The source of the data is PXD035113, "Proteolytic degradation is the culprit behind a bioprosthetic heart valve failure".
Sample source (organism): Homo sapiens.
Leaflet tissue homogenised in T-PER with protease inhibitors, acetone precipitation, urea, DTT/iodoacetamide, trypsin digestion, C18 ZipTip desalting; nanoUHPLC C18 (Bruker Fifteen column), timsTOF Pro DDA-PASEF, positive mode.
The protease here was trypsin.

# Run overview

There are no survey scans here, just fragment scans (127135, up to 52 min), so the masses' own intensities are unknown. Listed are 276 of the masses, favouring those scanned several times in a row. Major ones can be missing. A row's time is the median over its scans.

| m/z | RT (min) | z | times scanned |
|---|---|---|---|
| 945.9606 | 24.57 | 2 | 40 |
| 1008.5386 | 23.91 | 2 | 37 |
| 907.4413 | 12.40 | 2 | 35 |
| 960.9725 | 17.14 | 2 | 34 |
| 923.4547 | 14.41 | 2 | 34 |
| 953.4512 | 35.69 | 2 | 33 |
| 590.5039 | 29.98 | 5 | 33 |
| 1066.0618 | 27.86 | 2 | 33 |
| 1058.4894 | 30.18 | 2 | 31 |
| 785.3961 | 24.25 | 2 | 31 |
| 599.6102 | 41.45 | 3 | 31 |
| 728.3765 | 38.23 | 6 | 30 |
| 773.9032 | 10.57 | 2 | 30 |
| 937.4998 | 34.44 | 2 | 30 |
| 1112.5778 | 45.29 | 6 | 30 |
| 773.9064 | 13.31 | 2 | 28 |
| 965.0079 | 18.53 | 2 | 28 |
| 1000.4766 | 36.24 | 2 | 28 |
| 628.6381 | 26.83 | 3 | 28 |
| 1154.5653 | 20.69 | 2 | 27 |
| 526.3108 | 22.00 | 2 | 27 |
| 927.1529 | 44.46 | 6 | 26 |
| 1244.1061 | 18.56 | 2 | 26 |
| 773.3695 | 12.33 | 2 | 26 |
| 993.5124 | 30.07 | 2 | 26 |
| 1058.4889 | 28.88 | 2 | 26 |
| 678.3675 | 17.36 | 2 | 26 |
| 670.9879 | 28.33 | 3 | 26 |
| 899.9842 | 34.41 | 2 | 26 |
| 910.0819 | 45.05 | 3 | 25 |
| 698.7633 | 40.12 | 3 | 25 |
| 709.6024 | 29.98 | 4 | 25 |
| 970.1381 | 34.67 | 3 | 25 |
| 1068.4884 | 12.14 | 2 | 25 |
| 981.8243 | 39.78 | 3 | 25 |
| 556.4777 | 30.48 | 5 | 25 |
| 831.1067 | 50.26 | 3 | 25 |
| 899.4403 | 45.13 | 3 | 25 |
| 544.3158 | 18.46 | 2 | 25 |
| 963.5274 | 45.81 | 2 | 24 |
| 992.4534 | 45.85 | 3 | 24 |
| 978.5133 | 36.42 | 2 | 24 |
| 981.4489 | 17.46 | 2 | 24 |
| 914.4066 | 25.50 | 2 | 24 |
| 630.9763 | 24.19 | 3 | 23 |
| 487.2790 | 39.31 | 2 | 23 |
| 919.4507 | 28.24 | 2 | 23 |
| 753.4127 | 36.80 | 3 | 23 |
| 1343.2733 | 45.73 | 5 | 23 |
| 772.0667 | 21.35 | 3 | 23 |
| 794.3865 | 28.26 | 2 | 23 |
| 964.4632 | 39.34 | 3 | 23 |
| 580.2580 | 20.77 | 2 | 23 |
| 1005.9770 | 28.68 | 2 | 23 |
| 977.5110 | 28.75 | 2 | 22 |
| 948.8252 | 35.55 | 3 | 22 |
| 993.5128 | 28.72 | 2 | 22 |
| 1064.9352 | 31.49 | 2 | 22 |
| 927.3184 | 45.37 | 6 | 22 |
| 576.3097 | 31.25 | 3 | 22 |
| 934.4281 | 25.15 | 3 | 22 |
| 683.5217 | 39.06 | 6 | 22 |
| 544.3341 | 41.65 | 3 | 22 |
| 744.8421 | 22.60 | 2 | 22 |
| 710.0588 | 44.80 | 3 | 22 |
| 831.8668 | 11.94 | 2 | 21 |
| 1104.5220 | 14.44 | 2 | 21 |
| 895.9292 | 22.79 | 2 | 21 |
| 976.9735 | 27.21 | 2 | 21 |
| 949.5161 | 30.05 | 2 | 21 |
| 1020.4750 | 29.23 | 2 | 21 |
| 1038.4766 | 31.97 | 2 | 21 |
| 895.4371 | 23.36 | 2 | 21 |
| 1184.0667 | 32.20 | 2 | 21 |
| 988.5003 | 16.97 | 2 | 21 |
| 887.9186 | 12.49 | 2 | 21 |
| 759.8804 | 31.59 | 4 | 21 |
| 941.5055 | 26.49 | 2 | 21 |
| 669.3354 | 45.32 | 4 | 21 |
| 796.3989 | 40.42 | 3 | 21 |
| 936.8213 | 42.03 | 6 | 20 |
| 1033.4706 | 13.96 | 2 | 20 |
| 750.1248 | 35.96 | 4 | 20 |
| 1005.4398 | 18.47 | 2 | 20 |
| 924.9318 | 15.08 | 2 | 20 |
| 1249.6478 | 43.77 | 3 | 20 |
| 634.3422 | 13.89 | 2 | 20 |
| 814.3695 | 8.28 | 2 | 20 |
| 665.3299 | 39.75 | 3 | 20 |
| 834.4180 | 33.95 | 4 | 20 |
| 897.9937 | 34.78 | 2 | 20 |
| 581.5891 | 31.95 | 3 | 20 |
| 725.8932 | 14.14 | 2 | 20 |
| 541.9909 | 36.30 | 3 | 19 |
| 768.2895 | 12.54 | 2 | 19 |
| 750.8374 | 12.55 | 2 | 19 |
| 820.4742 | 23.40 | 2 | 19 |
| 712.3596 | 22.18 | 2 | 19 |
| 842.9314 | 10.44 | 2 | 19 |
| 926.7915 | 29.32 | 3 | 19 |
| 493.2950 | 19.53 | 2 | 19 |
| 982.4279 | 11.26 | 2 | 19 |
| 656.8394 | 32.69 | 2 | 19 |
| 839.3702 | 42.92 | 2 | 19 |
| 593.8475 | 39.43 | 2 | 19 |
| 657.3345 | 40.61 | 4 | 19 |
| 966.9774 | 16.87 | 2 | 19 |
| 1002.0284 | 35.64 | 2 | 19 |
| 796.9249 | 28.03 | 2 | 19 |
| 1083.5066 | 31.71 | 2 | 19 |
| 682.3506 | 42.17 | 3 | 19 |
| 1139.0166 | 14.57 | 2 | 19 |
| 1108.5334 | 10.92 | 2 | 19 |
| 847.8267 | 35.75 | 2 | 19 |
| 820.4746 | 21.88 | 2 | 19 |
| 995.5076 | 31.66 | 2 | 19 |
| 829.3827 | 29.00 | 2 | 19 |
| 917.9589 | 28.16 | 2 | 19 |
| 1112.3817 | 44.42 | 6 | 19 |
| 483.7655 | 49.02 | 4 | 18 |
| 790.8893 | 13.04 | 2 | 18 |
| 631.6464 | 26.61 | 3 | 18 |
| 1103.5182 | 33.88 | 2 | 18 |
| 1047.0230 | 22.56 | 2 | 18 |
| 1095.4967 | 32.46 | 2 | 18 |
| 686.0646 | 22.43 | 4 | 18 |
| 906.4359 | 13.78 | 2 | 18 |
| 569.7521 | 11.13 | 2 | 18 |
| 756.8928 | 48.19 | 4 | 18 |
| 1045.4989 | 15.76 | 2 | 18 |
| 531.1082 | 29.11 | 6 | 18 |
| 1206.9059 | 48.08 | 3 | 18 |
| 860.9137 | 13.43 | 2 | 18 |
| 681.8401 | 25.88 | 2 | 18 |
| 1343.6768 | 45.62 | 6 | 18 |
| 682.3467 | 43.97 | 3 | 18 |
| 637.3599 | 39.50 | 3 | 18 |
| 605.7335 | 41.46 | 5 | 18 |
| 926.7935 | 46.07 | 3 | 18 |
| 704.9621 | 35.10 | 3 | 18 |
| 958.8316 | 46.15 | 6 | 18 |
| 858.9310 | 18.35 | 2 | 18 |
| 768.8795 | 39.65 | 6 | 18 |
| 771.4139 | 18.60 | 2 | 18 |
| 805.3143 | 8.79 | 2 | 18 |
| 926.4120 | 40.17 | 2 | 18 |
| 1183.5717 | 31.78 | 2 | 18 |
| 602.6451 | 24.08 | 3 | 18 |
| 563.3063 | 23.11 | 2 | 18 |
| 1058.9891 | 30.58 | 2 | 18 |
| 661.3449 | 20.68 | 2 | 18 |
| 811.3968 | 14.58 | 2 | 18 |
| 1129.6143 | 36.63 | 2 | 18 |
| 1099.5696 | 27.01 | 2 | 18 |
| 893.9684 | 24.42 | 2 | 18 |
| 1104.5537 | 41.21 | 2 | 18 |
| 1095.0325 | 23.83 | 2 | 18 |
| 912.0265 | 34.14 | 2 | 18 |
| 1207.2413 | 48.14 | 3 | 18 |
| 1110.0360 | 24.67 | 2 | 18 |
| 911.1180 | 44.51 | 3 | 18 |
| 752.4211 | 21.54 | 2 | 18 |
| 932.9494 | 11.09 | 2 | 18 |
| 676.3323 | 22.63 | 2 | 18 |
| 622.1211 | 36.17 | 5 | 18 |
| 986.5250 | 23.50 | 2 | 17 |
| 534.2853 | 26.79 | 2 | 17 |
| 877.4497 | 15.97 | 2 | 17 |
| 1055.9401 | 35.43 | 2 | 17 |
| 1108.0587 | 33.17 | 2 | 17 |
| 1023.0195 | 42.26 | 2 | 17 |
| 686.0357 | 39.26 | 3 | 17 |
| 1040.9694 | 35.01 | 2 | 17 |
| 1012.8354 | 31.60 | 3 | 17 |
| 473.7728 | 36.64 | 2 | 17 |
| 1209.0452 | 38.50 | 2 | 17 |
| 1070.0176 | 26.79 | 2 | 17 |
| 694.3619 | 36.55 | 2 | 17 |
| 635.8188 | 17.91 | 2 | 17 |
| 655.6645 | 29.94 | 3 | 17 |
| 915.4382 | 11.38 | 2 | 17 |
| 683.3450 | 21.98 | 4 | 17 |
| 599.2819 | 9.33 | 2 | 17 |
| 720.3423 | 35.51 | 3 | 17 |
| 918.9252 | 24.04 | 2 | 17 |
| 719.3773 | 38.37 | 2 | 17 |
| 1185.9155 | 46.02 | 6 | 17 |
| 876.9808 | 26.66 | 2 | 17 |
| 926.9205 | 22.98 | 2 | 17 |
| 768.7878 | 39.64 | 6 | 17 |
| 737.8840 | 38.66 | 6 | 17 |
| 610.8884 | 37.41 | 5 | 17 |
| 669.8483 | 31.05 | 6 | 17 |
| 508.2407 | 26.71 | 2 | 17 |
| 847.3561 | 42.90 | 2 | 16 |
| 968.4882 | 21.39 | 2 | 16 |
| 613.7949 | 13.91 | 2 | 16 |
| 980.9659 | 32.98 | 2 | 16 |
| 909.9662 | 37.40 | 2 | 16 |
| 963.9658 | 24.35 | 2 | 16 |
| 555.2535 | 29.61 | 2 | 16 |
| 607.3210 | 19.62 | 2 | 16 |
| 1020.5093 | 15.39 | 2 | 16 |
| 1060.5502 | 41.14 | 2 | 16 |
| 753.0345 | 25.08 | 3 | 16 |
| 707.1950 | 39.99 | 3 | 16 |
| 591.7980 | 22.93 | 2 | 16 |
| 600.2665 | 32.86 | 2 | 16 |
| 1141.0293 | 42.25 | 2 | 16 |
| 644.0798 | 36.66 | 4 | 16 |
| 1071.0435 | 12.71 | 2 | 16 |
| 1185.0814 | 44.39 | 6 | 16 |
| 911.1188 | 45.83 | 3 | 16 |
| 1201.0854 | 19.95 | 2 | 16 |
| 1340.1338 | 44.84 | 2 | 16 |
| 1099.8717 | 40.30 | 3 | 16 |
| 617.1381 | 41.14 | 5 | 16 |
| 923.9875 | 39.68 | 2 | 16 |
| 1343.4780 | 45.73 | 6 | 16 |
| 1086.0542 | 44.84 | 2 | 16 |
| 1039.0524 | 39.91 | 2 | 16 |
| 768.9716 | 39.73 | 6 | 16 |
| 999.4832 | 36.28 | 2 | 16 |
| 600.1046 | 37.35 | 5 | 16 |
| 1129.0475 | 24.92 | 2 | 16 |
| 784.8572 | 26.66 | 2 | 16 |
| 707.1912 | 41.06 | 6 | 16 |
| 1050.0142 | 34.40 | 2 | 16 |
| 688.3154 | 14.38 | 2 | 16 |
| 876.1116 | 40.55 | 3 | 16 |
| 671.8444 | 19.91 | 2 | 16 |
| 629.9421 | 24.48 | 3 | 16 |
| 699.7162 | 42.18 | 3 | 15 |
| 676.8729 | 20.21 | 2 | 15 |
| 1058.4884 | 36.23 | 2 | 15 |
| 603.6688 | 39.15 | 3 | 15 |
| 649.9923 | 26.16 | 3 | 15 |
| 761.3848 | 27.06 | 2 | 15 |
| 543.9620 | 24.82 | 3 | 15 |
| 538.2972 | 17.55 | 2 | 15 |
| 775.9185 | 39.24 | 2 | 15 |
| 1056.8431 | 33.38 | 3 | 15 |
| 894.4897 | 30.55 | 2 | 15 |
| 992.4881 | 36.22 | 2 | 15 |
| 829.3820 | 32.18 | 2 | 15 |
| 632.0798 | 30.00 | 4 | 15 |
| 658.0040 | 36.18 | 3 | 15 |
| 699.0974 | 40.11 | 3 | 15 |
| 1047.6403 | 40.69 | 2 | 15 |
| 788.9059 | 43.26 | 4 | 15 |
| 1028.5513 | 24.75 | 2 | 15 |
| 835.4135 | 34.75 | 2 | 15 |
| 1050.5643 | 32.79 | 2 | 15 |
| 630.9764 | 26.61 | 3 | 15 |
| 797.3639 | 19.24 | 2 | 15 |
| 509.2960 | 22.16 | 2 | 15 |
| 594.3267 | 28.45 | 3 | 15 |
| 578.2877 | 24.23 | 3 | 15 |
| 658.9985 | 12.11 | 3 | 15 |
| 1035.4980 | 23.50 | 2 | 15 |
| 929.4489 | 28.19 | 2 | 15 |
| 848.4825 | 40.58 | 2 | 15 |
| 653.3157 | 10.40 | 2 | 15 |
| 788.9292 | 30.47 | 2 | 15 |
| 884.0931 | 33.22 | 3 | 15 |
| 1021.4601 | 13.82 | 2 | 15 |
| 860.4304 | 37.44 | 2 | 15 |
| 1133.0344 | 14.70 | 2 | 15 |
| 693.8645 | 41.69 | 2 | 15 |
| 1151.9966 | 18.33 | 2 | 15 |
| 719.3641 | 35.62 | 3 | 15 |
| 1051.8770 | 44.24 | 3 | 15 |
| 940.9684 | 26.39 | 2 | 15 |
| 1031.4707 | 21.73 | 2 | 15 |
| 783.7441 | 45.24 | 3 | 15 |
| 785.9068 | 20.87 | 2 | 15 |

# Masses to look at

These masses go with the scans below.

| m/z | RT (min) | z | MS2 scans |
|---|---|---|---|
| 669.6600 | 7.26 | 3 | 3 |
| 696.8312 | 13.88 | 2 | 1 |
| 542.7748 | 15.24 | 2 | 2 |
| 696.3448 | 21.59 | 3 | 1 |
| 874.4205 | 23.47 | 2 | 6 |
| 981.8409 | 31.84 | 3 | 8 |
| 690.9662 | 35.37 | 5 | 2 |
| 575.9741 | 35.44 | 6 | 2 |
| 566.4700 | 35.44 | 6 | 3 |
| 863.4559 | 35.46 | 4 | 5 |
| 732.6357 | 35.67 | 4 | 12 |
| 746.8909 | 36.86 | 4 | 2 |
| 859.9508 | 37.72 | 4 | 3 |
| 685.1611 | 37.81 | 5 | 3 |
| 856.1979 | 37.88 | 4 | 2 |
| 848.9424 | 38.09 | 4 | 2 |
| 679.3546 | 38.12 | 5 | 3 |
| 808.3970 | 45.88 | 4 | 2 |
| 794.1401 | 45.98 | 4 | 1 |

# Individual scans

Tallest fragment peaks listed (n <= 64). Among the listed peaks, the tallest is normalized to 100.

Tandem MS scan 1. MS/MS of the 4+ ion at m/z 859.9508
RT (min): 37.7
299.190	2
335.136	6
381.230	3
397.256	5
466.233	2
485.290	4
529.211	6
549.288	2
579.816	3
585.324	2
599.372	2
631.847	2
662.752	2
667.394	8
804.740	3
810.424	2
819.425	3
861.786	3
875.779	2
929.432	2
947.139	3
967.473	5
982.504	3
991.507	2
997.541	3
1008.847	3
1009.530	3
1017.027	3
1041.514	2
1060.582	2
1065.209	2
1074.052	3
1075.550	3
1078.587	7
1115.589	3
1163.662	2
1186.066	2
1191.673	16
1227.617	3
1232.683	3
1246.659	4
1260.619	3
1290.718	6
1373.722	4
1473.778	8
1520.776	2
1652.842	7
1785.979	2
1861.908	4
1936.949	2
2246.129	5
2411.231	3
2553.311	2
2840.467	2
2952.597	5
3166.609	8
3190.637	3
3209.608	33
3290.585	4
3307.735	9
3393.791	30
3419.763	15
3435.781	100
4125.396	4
What each peak is:
- 667.39: y5
- 1232.68: y10
- 1785.98: y16
- 1074.05: y19(2+)
- 2246.13: y20
- 1227.62: y22(2+)
- 2553.31: y23
- 947.14: y26(3+)
- 3209.61: y30
- 1290.72: b13
- 1520.78: b15
- 967.47: b19(2+)
- 1260.62: b25(2+)
- 1373.72: y12-NH3
ID: KVADALTNAVAHVDDMPNALSALSDLHAHK(carb)LR
Probability: 0.35
Close rivals: n/a

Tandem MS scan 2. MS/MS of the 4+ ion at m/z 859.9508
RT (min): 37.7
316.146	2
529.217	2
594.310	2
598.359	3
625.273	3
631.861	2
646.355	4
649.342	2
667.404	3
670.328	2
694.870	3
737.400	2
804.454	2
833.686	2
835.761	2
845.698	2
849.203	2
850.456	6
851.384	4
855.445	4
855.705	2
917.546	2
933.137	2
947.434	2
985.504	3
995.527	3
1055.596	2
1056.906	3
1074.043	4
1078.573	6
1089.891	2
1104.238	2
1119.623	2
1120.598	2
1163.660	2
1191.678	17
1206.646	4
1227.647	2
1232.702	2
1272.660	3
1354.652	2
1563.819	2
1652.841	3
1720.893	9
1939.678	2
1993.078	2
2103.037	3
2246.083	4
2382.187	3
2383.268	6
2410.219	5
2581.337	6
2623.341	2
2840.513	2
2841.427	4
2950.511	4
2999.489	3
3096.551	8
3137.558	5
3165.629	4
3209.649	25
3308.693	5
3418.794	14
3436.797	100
What each peak is:
- 667.40: y5
- 804.45: y6
- 917.55: y7
- 1119.62: y9
- 1232.70: y10
- 1074.04: y19(2+)
- 3209.65: y30
- 3308.69: y31
- 598.36: b6
- 2841.43: b28
- 694.87: b14-NH3(2+)
- 855.45: precursor-H2O(4+)
- 855.71: precursor-NH3(4+)
- 3436.80: precursor
ID: KVADALTNAVAHVDDMPNALSALSDLHAHK(carb)LR
Probability: 0.35
Close rivals: n/a

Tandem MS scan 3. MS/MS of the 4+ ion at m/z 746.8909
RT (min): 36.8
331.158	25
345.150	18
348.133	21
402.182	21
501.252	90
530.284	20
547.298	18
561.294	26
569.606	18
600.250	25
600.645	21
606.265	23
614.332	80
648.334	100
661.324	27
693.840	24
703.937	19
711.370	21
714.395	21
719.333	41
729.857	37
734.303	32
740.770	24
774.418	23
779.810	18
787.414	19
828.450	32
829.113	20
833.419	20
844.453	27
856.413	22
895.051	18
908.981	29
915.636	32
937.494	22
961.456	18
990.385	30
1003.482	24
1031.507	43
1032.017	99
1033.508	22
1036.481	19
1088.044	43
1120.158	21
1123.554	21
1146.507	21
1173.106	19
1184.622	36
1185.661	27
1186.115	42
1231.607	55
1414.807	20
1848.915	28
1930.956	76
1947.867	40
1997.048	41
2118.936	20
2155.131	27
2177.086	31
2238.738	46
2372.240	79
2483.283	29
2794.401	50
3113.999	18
What each peak is:
- 1930.96: y17
- 1031.51: y18(2+)
- 1088.04: y19(2+)
- 1186.12: y21(2+)
- 402.18: b3
- 501.25: b4
- 614.33: b5
- 1032.02: y18(2+) 13C
ID: (cam)-IAC(cam)VLPVLMDGIQSHPQKPFYTVGEK
Probability: 0.30
Close rivals: n/a

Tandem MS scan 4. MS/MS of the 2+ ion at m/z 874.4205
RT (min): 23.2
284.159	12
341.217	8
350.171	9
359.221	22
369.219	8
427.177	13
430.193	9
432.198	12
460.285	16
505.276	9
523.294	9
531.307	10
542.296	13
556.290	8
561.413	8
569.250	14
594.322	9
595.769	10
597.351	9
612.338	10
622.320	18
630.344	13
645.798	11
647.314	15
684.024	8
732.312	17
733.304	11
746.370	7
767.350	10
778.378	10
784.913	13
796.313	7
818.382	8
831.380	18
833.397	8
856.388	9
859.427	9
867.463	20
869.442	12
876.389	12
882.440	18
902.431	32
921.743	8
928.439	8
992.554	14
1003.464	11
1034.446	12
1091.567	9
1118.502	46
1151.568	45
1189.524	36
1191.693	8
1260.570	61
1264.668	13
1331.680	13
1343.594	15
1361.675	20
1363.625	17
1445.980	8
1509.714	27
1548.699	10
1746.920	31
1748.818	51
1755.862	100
What each peak is:
- 569.25: y4
- 732.31: y5
- 831.38: y6
- 1003.46: y8
- 1118.50: y9
- 1189.52: y10
- 1260.57: y11
- 630.34: b7
- 1343.59: y12-H2O
- 612.34: b7-H2O
ID: LSSVTAADTAVYYC(cam)AR
Probability: 0.99
Close rivals: n/a

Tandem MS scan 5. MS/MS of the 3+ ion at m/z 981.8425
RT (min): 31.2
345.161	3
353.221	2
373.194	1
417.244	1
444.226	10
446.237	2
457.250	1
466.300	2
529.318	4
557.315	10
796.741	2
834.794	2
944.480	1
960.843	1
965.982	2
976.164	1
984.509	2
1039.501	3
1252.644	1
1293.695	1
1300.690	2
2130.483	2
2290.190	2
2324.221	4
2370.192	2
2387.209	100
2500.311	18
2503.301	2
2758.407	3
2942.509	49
What each peak is:
- 1293.70: y11
- 965.98: y17(2+)
- 1039.50: y18(2+)
- 2290.19: y20
- 2387.21: y21
- 2500.31: y22
- 345.16: b3
- 444.23: b4
- 557.32: b5
- 2370.19: y21-NH3
- 529.32: a5
- 976.16: precursor-NH3(3+)
- 373.19: int. C(cam)VL
- 457.25: int. PVLM(ox)
ID: IAC(cam)VLPVLM(ox)DGIQSHPQKPFYTVGEK
Probability: 0.90
Close rivals: n/a

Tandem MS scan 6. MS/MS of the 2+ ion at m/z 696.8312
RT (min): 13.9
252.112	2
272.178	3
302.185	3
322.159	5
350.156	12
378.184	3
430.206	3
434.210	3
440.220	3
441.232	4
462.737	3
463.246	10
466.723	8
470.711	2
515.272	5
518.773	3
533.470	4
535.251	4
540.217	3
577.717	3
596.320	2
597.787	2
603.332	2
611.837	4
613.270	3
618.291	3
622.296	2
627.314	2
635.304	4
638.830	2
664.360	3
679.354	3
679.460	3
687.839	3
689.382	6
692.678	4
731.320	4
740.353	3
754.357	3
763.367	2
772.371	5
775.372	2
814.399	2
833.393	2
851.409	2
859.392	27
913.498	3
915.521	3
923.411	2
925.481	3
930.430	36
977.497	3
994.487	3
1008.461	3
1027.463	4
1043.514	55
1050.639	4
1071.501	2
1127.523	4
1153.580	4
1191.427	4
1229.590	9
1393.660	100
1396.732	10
What each peak is:
- 635.30: y5
- 772.37: y6
- 859.39: y7
- 930.43: y8
- 1043.51: y9
- 1229.59: y10
- 350.16: b2
- 430.21: b7(2+)
- 754.36: y6-H2O
- 740.35: b6-H2O
- 1071.50: b9-H2O
- 322.16: a2
- 687.84: precursor-H2O(2+)
ID: YWIASHTTEER
Probability: 0.99
Close rivals: n/a

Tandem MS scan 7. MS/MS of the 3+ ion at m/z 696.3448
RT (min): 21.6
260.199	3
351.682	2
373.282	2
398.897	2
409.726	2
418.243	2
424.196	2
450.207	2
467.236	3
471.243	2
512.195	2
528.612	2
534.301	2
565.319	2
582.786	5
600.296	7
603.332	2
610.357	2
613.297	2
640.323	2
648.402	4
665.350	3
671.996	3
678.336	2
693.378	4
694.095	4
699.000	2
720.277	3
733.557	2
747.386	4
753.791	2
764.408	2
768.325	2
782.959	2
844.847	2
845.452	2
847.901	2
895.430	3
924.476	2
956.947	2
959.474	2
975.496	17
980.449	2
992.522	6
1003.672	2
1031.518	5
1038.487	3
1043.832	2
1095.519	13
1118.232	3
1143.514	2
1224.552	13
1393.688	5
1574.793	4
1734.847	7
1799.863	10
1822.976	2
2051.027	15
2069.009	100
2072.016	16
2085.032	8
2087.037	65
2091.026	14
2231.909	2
What each peak is:
- 260.20: y2
- 373.28: y3
- 648.40: y5
- 1038.49: y8
- 1095.52: y9
- 1224.55: y10
- 693.38: b5
- 764.41: b6
- 992.52: b8
- 582.79: b10(2+)
- 747.39: b6-NH3
- 845.45: b7-H2O
- 975.50: b8-NH3
- 1031.52: b9-H2O
- 2087.04: precursor
ID: (cam)-QLKEHAVEGDC(cam)DFQLLK
Probability: 0.25
Close rivals: QLKEH(cam)AVEGDC(cam)DFQLLK, 0.25; QLK(cam)EHAVEGDC(cam)DFQLLK, 0.15; QLKE(cam)HAVEGDC(cam)DFQLLK, 0.10
The doubt is over which residue is modified.

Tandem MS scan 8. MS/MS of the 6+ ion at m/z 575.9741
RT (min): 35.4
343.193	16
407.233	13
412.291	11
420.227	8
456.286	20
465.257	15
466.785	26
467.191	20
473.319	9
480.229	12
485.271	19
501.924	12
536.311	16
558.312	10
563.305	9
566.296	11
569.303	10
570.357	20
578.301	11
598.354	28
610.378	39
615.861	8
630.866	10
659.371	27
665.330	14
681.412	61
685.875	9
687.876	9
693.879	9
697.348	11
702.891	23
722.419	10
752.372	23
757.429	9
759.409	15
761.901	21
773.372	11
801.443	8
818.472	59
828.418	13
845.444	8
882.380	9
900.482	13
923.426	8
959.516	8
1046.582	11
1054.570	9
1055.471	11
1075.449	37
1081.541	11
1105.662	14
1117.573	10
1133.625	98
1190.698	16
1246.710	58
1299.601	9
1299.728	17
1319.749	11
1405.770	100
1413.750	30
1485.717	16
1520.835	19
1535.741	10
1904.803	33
What each peak is:
- 473.32: y3
- 610.38: y4
- 681.41: y5
- 818.47: y6
- 1046.58: y8
- 1133.63: y9
- 1246.71: y10
- 659.37: y11(2+)
- 702.89: y12(2+)
- 900.48: y16(2+)
- 485.27: b5
- 598.35: b6
- 407.23: b8(2+)
- 1054.57: b11
- 1405.77: b14
- 456.29: y3-NH3
- 801.44: y6-NH3
- 558.31: y9-H2O(2+)
- 1299.73: y11-H2O
- 693.88: y12-H2O(2+)
- 752.37: b15-NH3(2+)
- 923.43: b18-NH3(2+)
- 570.36: a6
- 467.19: int. HVDD
ID: KVADALTNAVAHVDDMPNALSALSDLHAHK(cam)LR
Probability: 0.35
Close rivals: n/a

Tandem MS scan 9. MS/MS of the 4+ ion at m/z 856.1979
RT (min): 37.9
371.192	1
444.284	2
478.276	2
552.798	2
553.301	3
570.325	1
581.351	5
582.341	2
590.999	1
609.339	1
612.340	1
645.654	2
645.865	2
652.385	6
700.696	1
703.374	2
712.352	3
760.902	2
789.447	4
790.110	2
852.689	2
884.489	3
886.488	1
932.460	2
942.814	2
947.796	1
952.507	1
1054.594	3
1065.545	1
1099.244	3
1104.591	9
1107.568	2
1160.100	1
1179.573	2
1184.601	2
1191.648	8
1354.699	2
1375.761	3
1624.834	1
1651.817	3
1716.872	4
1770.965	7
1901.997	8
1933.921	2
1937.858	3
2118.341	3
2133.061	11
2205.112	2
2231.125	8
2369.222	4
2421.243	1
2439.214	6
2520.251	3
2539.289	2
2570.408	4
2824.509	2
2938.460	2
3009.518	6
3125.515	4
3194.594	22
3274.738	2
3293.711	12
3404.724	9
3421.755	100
What each peak is:
- 581.35: y4
- 652.39: y5
- 789.45: y6
- 1104.59: y9
- 552.80: y9(2+)
- 609.34: y10(2+)
- 1375.76: y12
- 1770.97: y16
- 591.00: y16(3+)
- 1902.00: y17
- 2231.13: y20
- 1184.60: y21(2+)
- 2439.21: y22
- 3194.59: y30
- 1065.55: y30(3+)
- 3293.71: y31
- 884.49: b9
- 1054.59: b11
- 1191.65: b12
- 645.87: b13(2+)
- 703.37: b14(2+)
- 760.90: b15(2+)
- 1651.82: b16
- 1933.92: b19
- 2205.11: b22
- 2520.25: b25
- 947.80: b28(3+)
- 1107.57: y20-NH3(2+)
- 2421.24: y22-H2O
- 3421.76: precursor
- 371.19: int. ADAL
- 478.28: int. AHK(fo)L
ID: KVADALTNAVAHVDDMPNALSALSDLHAHK(fo)LR
Probability: 0.85
Close rivals: n/a

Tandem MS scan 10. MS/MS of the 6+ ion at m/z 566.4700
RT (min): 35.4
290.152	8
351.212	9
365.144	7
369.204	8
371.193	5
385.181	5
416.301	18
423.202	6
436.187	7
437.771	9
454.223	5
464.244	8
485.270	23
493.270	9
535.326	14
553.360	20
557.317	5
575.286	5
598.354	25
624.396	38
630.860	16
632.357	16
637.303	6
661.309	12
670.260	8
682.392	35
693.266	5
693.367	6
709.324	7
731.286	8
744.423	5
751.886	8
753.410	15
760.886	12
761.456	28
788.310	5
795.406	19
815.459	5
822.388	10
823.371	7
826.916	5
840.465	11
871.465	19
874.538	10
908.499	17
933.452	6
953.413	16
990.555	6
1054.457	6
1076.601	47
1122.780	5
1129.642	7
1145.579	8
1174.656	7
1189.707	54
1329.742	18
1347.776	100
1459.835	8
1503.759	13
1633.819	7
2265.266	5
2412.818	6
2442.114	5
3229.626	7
Against scan 9, the neutral mass is about 27.99 Da lighter. Recurring here: scan 9's b15(2+). Moved by the same mass: that scan's y4 to 553.36, y5 to 624.40, y6 to 761.46, y9 to 1076.60, y12 to 1347.78.
What each peak is:
- 416.30: y3
- 553.36: y4
- 624.40: y5
- 761.46: y6
- 874.54: y7
- 437.77: y7(2+)
- 1076.60: y9
- 630.86: y11(2+)
- 1347.78: y12
- 485.27: b5
- 598.35: b6
- 760.89: b15(2+)
- 744.42: y6-NH3
- 1329.74: y12-H2O
- 1503.76: b15-NH3
- 751.89: b15-H2O(2+)
- 1633.82: b16-H2O
- 371.19: int. ADAL
- 423.20: int. AHVD
ID: KVADALTNAVAHVDDMPNALSALSDLHAHKLR
Probability: 0.90
Close rivals: n/a

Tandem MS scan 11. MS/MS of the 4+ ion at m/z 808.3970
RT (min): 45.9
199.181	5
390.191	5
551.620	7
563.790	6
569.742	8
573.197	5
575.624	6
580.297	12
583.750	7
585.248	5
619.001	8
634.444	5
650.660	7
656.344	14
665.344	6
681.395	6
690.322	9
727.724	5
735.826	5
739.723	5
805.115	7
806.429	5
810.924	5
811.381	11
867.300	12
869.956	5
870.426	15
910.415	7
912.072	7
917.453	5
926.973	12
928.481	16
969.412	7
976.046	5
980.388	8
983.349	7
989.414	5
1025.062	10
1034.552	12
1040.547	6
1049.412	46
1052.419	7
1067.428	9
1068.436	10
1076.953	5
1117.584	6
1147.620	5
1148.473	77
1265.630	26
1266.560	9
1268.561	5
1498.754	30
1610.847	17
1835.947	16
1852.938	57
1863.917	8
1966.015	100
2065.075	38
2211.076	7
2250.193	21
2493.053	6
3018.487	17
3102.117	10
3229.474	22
What each peak is:
- 1610.85: y13
- 869.96: y14(2+)
- 580.30: y14(3+)
- 1852.94: y15
- 926.97: y15(2+)
- 1966.02: y16
- 2065.08: y17
- 867.30: b7
- 980.39: b8
- 1067.43: b9
- 656.34: y6-H2O
- 1117.58: y19-NH3(2+)
- 1049.41: b9-H2O
- 1148.47: b10-H2O
- 573.20: int. PC(cam)AED
- 1068.44: b9 13C
ID: MPC(cam)AEDYLSVVLNQLC(cam)VLH(cam)EKTPVSDR
Probability: 0.15
Close rivals: MPC(cam)AEDYLSVVLNQLC(cam)VLHEK(cam)TPVSDR, 0.10; MPC(cam)AEDYLSVVLNQLC(cam)VLHE(cam)KTPVSDR, 0.05
The doubt is over which residue is modified.

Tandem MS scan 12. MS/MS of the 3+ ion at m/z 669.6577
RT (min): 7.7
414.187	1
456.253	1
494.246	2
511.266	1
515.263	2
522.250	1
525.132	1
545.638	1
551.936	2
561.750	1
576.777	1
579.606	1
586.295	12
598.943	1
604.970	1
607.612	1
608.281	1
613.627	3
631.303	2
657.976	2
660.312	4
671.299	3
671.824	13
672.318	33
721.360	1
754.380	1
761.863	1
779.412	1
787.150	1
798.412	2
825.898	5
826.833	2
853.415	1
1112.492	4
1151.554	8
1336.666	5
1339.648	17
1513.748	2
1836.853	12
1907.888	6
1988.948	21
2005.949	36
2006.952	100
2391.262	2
What each peak is:
- 825.90: y13(2+)
- 1836.85: y15
- 1907.89: y16
- 608.28: b6
- 721.36: b7
- 2006.95: precursor
ID: VAGEHNIEETEHTEQKR
Probability: 0.90
Close rivals: n/a

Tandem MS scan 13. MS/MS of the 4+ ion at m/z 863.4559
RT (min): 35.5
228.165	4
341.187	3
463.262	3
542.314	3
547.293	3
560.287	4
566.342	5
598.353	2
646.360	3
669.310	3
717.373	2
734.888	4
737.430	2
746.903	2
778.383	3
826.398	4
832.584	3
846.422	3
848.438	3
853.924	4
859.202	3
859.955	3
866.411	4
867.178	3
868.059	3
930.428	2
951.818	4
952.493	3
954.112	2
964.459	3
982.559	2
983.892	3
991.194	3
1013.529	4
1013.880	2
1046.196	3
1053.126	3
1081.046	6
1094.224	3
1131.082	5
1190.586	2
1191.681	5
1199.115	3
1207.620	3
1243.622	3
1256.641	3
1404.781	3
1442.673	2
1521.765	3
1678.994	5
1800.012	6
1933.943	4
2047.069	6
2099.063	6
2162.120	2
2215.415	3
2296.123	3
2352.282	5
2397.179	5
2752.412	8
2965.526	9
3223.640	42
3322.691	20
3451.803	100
What each peak is:
- 1404.78: y12
- 1800.01: y16
- 1081.05: y19(2+)
- 2397.18: y21
- 1199.12: y21(2+)
- 2752.41: y25
- 951.82: y26(3+)
- 3223.64: y30
- 3322.69: y31
- 598.35: b6
- 826.40: b16(2+)
- 1933.94: b19
- 1190.59: y21-NH3(2+)
- 866.41: b17-NH3(2+)
- 859.20: precursor-NH3(4+)
ID: KVADALTNAVAHVDDMPNALSALSDLH(cam)AHKLR
Probability: 0.10
Close rivals: KVADALTNAVAHVDDMPNALSALSDLHAH(cam)KLR, 0.10; KVADALTNAVAHVDDMPNALSALSDLHAHK(cam)LR, 0.05; KVADALTNAVAHVDDMPNALSALSD(cam)LHAHKLR, 0.05
The doubt is over which residue is modified.

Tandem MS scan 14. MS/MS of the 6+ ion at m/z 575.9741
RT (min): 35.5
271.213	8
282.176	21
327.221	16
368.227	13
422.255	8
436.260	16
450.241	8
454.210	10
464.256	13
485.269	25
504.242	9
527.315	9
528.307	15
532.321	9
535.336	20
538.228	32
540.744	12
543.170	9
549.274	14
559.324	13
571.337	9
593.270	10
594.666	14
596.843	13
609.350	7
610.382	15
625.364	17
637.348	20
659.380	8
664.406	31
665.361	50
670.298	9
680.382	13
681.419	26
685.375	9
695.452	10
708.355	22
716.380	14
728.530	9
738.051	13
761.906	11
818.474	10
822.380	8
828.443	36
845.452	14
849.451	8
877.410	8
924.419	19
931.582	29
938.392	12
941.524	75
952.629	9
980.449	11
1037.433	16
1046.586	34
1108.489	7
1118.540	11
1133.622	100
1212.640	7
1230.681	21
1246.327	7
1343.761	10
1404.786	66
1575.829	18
What each peak is:
- 610.38: y4
- 681.42: y5
- 818.47: y6
- 1046.59: y8
- 1133.62: y9
- 659.38: y11(2+)
- 1404.79: y12
- 485.27: b5
- 282.18: b3-NH3
- 637.35: b13-NH3(2+)
- 271.21: a3
ID: KVADALTNAVAHVDDMPNALSALSDLHAH(cam)KLR
Probability: 0.25
Close rivals: KVADALTNAVAHVDDMPNALSALSDLHAHK(cam)LR, 0.15
The doubt is over which residue is modified.

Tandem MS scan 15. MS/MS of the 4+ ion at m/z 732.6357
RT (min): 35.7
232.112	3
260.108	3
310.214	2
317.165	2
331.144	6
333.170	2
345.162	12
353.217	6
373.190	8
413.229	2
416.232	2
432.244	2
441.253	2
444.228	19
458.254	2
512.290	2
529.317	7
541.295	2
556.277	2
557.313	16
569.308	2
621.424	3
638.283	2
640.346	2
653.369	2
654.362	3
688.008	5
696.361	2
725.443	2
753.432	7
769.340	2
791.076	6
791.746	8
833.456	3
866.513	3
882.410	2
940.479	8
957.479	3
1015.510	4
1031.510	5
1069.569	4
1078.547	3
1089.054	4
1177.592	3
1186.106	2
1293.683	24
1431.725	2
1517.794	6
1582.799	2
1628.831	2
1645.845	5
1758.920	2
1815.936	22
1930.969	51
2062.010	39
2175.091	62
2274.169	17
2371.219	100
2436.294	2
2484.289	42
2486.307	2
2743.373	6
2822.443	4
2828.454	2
Compared with scan 5, this peptide measures about 15.99 Da lighter. The peaks in common include that scan's b3, b4, b5 and y11. Moved by the same mass, divided by the ion's charge: scan 5's y18(2+) to 1031.51, y20 to 2274.17, y21 to 2371.22, y22 to 2484.29.
What each peak is:
- 432.24: y4
- 696.36: y6
- 940.48: y8
- 1293.68: y11
- 1517.79: y13
- 1645.85: y14
- 1758.92: y15
- 1815.94: y16
- 1930.97: y17
- 2062.01: y18
- 1031.51: y18(2+)
- 688.01: y18(3+)
- 2175.09: y19
- 2274.17: y20
- 2371.22: y21
- 1186.11: y21(2+)
- 791.08: y21(3+)
- 2484.29: y22
- 2743.37: y24
- 345.16: b3
- 444.23: b4
- 557.31: b5
- 654.36: b6
- 753.43: b7
- 866.51: b8
- 1628.83: y14-NH3
- 957.48: y17-NH3(2+)
- 1177.59: y21-NH3(2+)
- 317.17: a3
- 416.23: a4
- 529.32: a5
- 725.44: a7
- 232.11: int. C(cam)V-CO
- 260.11: int. C(cam)V
- 310.21: int. VLP
- 331.14: int. AC(cam)V
- 373.19: int. C(cam)VL
- 441.25: int. PVLM
- 556.28: int. PVLMD
ID: IAC(cam)VLPVLMDGIQSHPQKPFYTVGEK
Probability: 0.99
Close rivals: n/a

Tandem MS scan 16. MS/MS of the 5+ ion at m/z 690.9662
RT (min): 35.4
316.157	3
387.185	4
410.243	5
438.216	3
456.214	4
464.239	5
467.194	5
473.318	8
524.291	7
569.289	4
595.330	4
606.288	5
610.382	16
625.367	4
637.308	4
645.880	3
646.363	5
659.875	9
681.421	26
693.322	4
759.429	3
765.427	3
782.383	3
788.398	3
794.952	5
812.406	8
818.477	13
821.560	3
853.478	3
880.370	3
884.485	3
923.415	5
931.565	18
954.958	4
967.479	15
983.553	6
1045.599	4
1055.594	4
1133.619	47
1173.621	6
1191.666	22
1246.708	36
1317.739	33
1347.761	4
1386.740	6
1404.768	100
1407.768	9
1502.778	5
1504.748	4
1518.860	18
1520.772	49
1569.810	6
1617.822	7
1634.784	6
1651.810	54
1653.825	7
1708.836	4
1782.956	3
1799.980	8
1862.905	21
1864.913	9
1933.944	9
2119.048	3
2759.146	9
Relative to scan 10, the neutral mass is about 57.02 Da heavier. Shifted by that mass: that scan's y3 to 473.32, y4 to 610.38, y5 to 681.42, y6 to 818.48, y7 to 931.57.
What each peak is:
- 473.32: y3
- 610.38: y4
- 681.42: y5
- 818.48: y6
- 931.57: y7
- 1133.62: y9
- 1246.71: y10
- 1317.74: y11
- 1404.77: y12
- 759.43: y13(2+)
- 794.95: y14(2+)
- 1799.98: y16
- 884.49: b9
- 983.55: b10
- 1191.67: b12
- 1520.77: b15
- 1651.81: b16
- 1862.91: b18
- 1933.94: b19
- 967.48: b19(2+)
- 1782.96: y16-NH3
- 1502.78: b15-H2O
- 1634.78: b16-NH3
- 387.19: int. ALSD
ID: KVADALTNAVAHVDDMPNALSALSDLHAHK(cam)LR
Probability: 0.65
Close rivals: KVADALTNAVAHVDDMPNALSALSDLHAH(cam)KLR, 0.05
The doubt is over which residue is modified.

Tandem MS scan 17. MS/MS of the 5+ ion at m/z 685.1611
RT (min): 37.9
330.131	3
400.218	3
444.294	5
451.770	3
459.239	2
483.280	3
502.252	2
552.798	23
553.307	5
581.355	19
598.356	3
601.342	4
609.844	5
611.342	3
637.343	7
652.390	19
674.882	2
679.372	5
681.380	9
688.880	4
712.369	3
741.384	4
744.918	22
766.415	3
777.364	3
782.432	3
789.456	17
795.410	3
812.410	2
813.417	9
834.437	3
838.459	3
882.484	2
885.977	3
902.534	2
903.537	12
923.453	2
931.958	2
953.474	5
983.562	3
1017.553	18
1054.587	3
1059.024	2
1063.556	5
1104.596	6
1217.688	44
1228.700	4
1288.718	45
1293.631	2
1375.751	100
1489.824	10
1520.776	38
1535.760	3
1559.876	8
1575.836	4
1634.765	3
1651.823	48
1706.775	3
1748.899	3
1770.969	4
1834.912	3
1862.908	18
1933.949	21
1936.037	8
Same neutral mass as scan 9, in a different charge state and at about the same time. Recurring here: that scan's b19, y4, y5, y6, y9, y9(2+), y12 and y16.
What each peak is:
- 444.29: y3
- 581.36: y4
- 652.39: y5
- 789.46: y6
- 902.53: y7
- 451.77: y7(2+)
- 1017.55: y8
- 1104.60: y9
- 552.80: y9(2+)
- 1217.69: y10
- 1288.72: y11
- 1375.75: y12
- 744.92: y13(2+)
- 1559.88: y14
- 1770.97: y16
- 885.98: y16(2+)
- 598.36: b6
- 983.56: b10
- 1054.59: b11
- 1520.78: b15
- 1651.82: b16
- 1862.91: b18
- 931.96: b18(2+)
- 1933.95: b19
- 679.37: y12-H2O(2+)
- 483.28: b10-H2O(2+)
- 637.34: b13-NH3(2+)
- 1634.77: b16-NH3
- 923.45: b18-NH3(2+)
- 1059.02: b21-NH3(2+)
- 1834.91: a18
- 330.13: int. VDD
- 400.22: int. ALTN
- 502.25: int. HAHK(fo)
ID: KVADALTNAVAHVDDMPNALSALSDLHAHK(fo)LR
Probability: 0.90
Close rivals: n/a

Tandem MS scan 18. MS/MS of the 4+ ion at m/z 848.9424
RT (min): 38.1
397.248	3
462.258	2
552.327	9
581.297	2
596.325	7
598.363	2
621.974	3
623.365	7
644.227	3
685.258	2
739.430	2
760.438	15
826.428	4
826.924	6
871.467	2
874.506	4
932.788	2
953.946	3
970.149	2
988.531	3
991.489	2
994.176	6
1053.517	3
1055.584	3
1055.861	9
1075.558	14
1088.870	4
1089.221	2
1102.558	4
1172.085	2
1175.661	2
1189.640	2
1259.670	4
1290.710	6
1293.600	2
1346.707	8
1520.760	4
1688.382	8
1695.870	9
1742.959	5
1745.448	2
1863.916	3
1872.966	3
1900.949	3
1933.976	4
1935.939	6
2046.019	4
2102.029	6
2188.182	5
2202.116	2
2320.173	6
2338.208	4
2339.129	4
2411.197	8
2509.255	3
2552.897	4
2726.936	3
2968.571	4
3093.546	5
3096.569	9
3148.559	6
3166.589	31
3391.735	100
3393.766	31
What each peak is: no ion series assigned
ID: not identified

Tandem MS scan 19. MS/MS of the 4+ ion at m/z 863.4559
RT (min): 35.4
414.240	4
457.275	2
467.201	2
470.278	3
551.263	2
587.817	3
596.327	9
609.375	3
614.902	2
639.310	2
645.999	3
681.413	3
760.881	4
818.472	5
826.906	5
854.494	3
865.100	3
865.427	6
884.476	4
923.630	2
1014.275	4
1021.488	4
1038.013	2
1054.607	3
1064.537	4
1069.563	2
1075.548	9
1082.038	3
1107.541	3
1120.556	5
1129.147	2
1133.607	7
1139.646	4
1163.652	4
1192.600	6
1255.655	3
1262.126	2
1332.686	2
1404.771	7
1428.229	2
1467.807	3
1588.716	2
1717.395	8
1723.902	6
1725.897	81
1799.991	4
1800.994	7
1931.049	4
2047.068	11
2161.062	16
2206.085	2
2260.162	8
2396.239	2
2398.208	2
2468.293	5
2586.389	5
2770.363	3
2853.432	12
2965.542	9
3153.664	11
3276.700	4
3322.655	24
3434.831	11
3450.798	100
What each peak is:
- 681.41: y5
- 818.47: y6
- 1133.61: y9
- 1404.77: y12
- 1799.99: y16
- 1931.05: y17
- 2161.06: y19
- 2260.16: y20
- 2468.29: y22
- 2853.43: y26
- 3322.66: y31
- 414.24: b4
- 884.48: b9
- 1054.61: b11
- 596.33: b12(2+)
- 760.88: b15(2+)
- 2047.07: b20
- 2770.36: b27
- 3276.70: b31
- 587.82: b12-NH3(2+)
- 1725.90: precursor(2+)
- 3450.80: precursor
- 1800.99: y16 13C
ID: KVADALTNAVAHVDDMPNALSALSDLHAH(cam)KLR
Probability: 0.25
Close rivals: KVADALTNAVAHVDDMPNALSALSDLHAHK(cam)LR, 0.15
The doubt is over which residue is modified.

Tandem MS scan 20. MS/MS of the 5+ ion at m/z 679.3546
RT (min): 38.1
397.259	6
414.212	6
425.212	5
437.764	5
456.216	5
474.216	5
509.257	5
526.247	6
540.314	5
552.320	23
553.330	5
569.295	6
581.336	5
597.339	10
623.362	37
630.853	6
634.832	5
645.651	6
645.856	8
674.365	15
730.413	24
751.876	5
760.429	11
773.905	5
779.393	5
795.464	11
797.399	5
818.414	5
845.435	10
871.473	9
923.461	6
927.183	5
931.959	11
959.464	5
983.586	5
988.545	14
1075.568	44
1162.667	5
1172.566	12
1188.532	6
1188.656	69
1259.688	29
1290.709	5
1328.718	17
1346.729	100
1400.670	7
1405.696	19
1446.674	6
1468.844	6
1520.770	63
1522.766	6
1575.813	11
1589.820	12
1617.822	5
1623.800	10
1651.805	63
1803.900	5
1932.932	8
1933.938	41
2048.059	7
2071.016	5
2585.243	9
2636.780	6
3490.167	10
What each peak is: no ion series assigned
ID: unknown

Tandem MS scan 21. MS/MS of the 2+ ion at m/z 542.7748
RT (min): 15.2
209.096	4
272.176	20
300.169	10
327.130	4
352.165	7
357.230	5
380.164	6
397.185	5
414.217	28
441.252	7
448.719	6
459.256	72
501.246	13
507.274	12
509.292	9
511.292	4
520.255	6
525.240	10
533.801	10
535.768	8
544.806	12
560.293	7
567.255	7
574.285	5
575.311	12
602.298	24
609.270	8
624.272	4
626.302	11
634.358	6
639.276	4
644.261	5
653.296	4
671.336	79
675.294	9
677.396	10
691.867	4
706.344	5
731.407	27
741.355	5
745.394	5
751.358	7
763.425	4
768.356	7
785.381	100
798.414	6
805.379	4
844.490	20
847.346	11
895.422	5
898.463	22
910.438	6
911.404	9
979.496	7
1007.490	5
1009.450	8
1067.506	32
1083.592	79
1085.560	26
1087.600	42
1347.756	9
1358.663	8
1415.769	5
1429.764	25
What each peak is:
- 459.26: y4
- 574.29: y5
- 671.34: y6
- 785.38: y7
- 898.46: y8
- 300.17: b2
- 414.22: b3
- 626.30: b5
- 441.25: y4-H2O
- 768.36: y7-NH3
- 397.19: b3-NH3
- 609.27: b5-NH3
- 272.18: a2
- 327.13: int. NPD
ID: WLNPDPSQK
Probability: 0.99
Close rivals: n/a

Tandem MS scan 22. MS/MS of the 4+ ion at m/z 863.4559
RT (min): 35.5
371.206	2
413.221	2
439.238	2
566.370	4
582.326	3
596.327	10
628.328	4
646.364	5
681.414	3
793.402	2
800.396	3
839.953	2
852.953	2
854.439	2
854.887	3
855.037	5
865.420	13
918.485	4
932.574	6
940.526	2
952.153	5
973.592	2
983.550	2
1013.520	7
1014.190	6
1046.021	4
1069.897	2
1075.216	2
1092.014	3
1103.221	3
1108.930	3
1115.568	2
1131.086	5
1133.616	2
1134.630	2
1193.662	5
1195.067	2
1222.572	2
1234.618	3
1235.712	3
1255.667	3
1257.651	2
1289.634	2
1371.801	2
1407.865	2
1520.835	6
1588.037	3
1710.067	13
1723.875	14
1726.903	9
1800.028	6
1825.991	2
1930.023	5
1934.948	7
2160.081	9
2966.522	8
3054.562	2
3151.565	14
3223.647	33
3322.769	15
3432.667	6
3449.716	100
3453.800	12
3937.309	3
What each peak is:
- 681.41: y5
- 1133.62: y9
- 1234.62: y22(2+)
- 2966.52: y27
- 3223.65: y30
- 1075.22: y30(3+)
- 983.55: b10
- 596.33: b12(2+)
ID: KVADALTNAVAHVDDMPNALSALSDLHAH(cam)KLR
Probability: 0.25
Close rivals: KVADALTNAVAHVDDMPNALSALSDLHAHK(cam)LR, 0.15
The doubt is over which residue is modified.

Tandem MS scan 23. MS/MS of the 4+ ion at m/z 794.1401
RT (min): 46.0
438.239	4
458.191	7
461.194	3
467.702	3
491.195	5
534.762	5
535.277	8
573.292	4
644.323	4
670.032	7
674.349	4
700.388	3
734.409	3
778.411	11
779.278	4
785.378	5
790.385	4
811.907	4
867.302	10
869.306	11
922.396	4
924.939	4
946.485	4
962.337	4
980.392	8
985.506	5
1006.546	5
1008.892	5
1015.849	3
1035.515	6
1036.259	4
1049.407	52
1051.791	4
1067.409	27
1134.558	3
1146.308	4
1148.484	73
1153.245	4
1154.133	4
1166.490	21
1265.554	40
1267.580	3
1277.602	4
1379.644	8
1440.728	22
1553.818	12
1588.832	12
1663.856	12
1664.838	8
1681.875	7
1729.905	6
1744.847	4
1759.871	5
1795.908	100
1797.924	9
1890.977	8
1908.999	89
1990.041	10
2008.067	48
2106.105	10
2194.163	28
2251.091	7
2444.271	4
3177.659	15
What each peak is:
- 573.29: y5
- 674.35: y6
- 1440.73: y12
- 1553.82: y13
- 1681.88: y14
- 1795.91: y15
- 1909.00: y16
- 2008.07: y17
- 670.03: y17(3+)
- 2194.16: y19
- 1154.13: y20(2+)
- 867.30: b7
- 980.39: b8
- 1067.41: b9
- 1166.49: b10
- 1265.55: b11
- 1663.86: y14-H2O
- 1664.84: y14-NH3
- 1890.98: y16-H2O
- 946.49: y16-NH3(2+)
- 1990.04: y17-H2O
- 1049.41: b9-H2O
- 1148.48: b10-H2O
ID: MPC(cam)AEDYLSVVLNQLC(cam)VLHEKTPVSDR
Probability: 0.90
Close rivals: n/a

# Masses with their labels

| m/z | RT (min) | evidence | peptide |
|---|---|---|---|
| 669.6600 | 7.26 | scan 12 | VAGEHNIEETEHTEQKR |
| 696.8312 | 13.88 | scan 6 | YWIASHTTEER |
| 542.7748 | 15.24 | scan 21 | WLNPDPSQK |
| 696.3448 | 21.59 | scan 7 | (cam)-QLKEHAVEGDC(cam)DFQLLK (only a guess) |
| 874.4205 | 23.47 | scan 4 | LSSVTAADTAVYYC(cam)AR |
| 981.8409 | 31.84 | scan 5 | IAC(cam)VLPVLM(ox)DGIQSHPQKPFYTVGEK |
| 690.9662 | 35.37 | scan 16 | KVADALTNAVAHVDDMPNALSALSDLHAHK(cam)LR (uncertain) |
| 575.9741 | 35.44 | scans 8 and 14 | KVADALTNAVAHVDDMPNALSALSDLHAHK(cam)LR (only a guess) |
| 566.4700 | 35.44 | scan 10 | KVADALTNAVAHVDDMPNALSALSDLHAHKLR |
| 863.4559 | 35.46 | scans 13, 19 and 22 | KVADALTNAVAHVDDMPNALSALSDLHAH(cam)KLR (only a guess) |
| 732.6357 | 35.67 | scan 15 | IAC(cam)VLPVLMDGIQSHPQKPFYTVGEK |
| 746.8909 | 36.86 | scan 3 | (cam)-IAC(cam)VLPVLMDGIQSHPQKPFYTVGEK (only a guess) |
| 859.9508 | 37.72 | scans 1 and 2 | KVADALTNAVAHVDDMPNALSALSDLHAHK(carb)LR (only a guess) |
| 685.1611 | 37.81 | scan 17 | KVADALTNAVAHVDDMPNALSALSDLHAHK(fo)LR |
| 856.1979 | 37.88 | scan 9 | KVADALTNAVAHVDDMPNALSALSDLHAHK(fo)LR |
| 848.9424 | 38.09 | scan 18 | unknown |
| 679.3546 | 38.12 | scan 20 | unknown |
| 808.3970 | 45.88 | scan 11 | MPC(cam)AEDYLSVVLNQLC(cam)VLH(cam)EKTPVSDR (only a guess) |
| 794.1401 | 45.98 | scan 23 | MPC(cam)AEDYLSVVLNQLC(cam)VLHEKTPVSDR |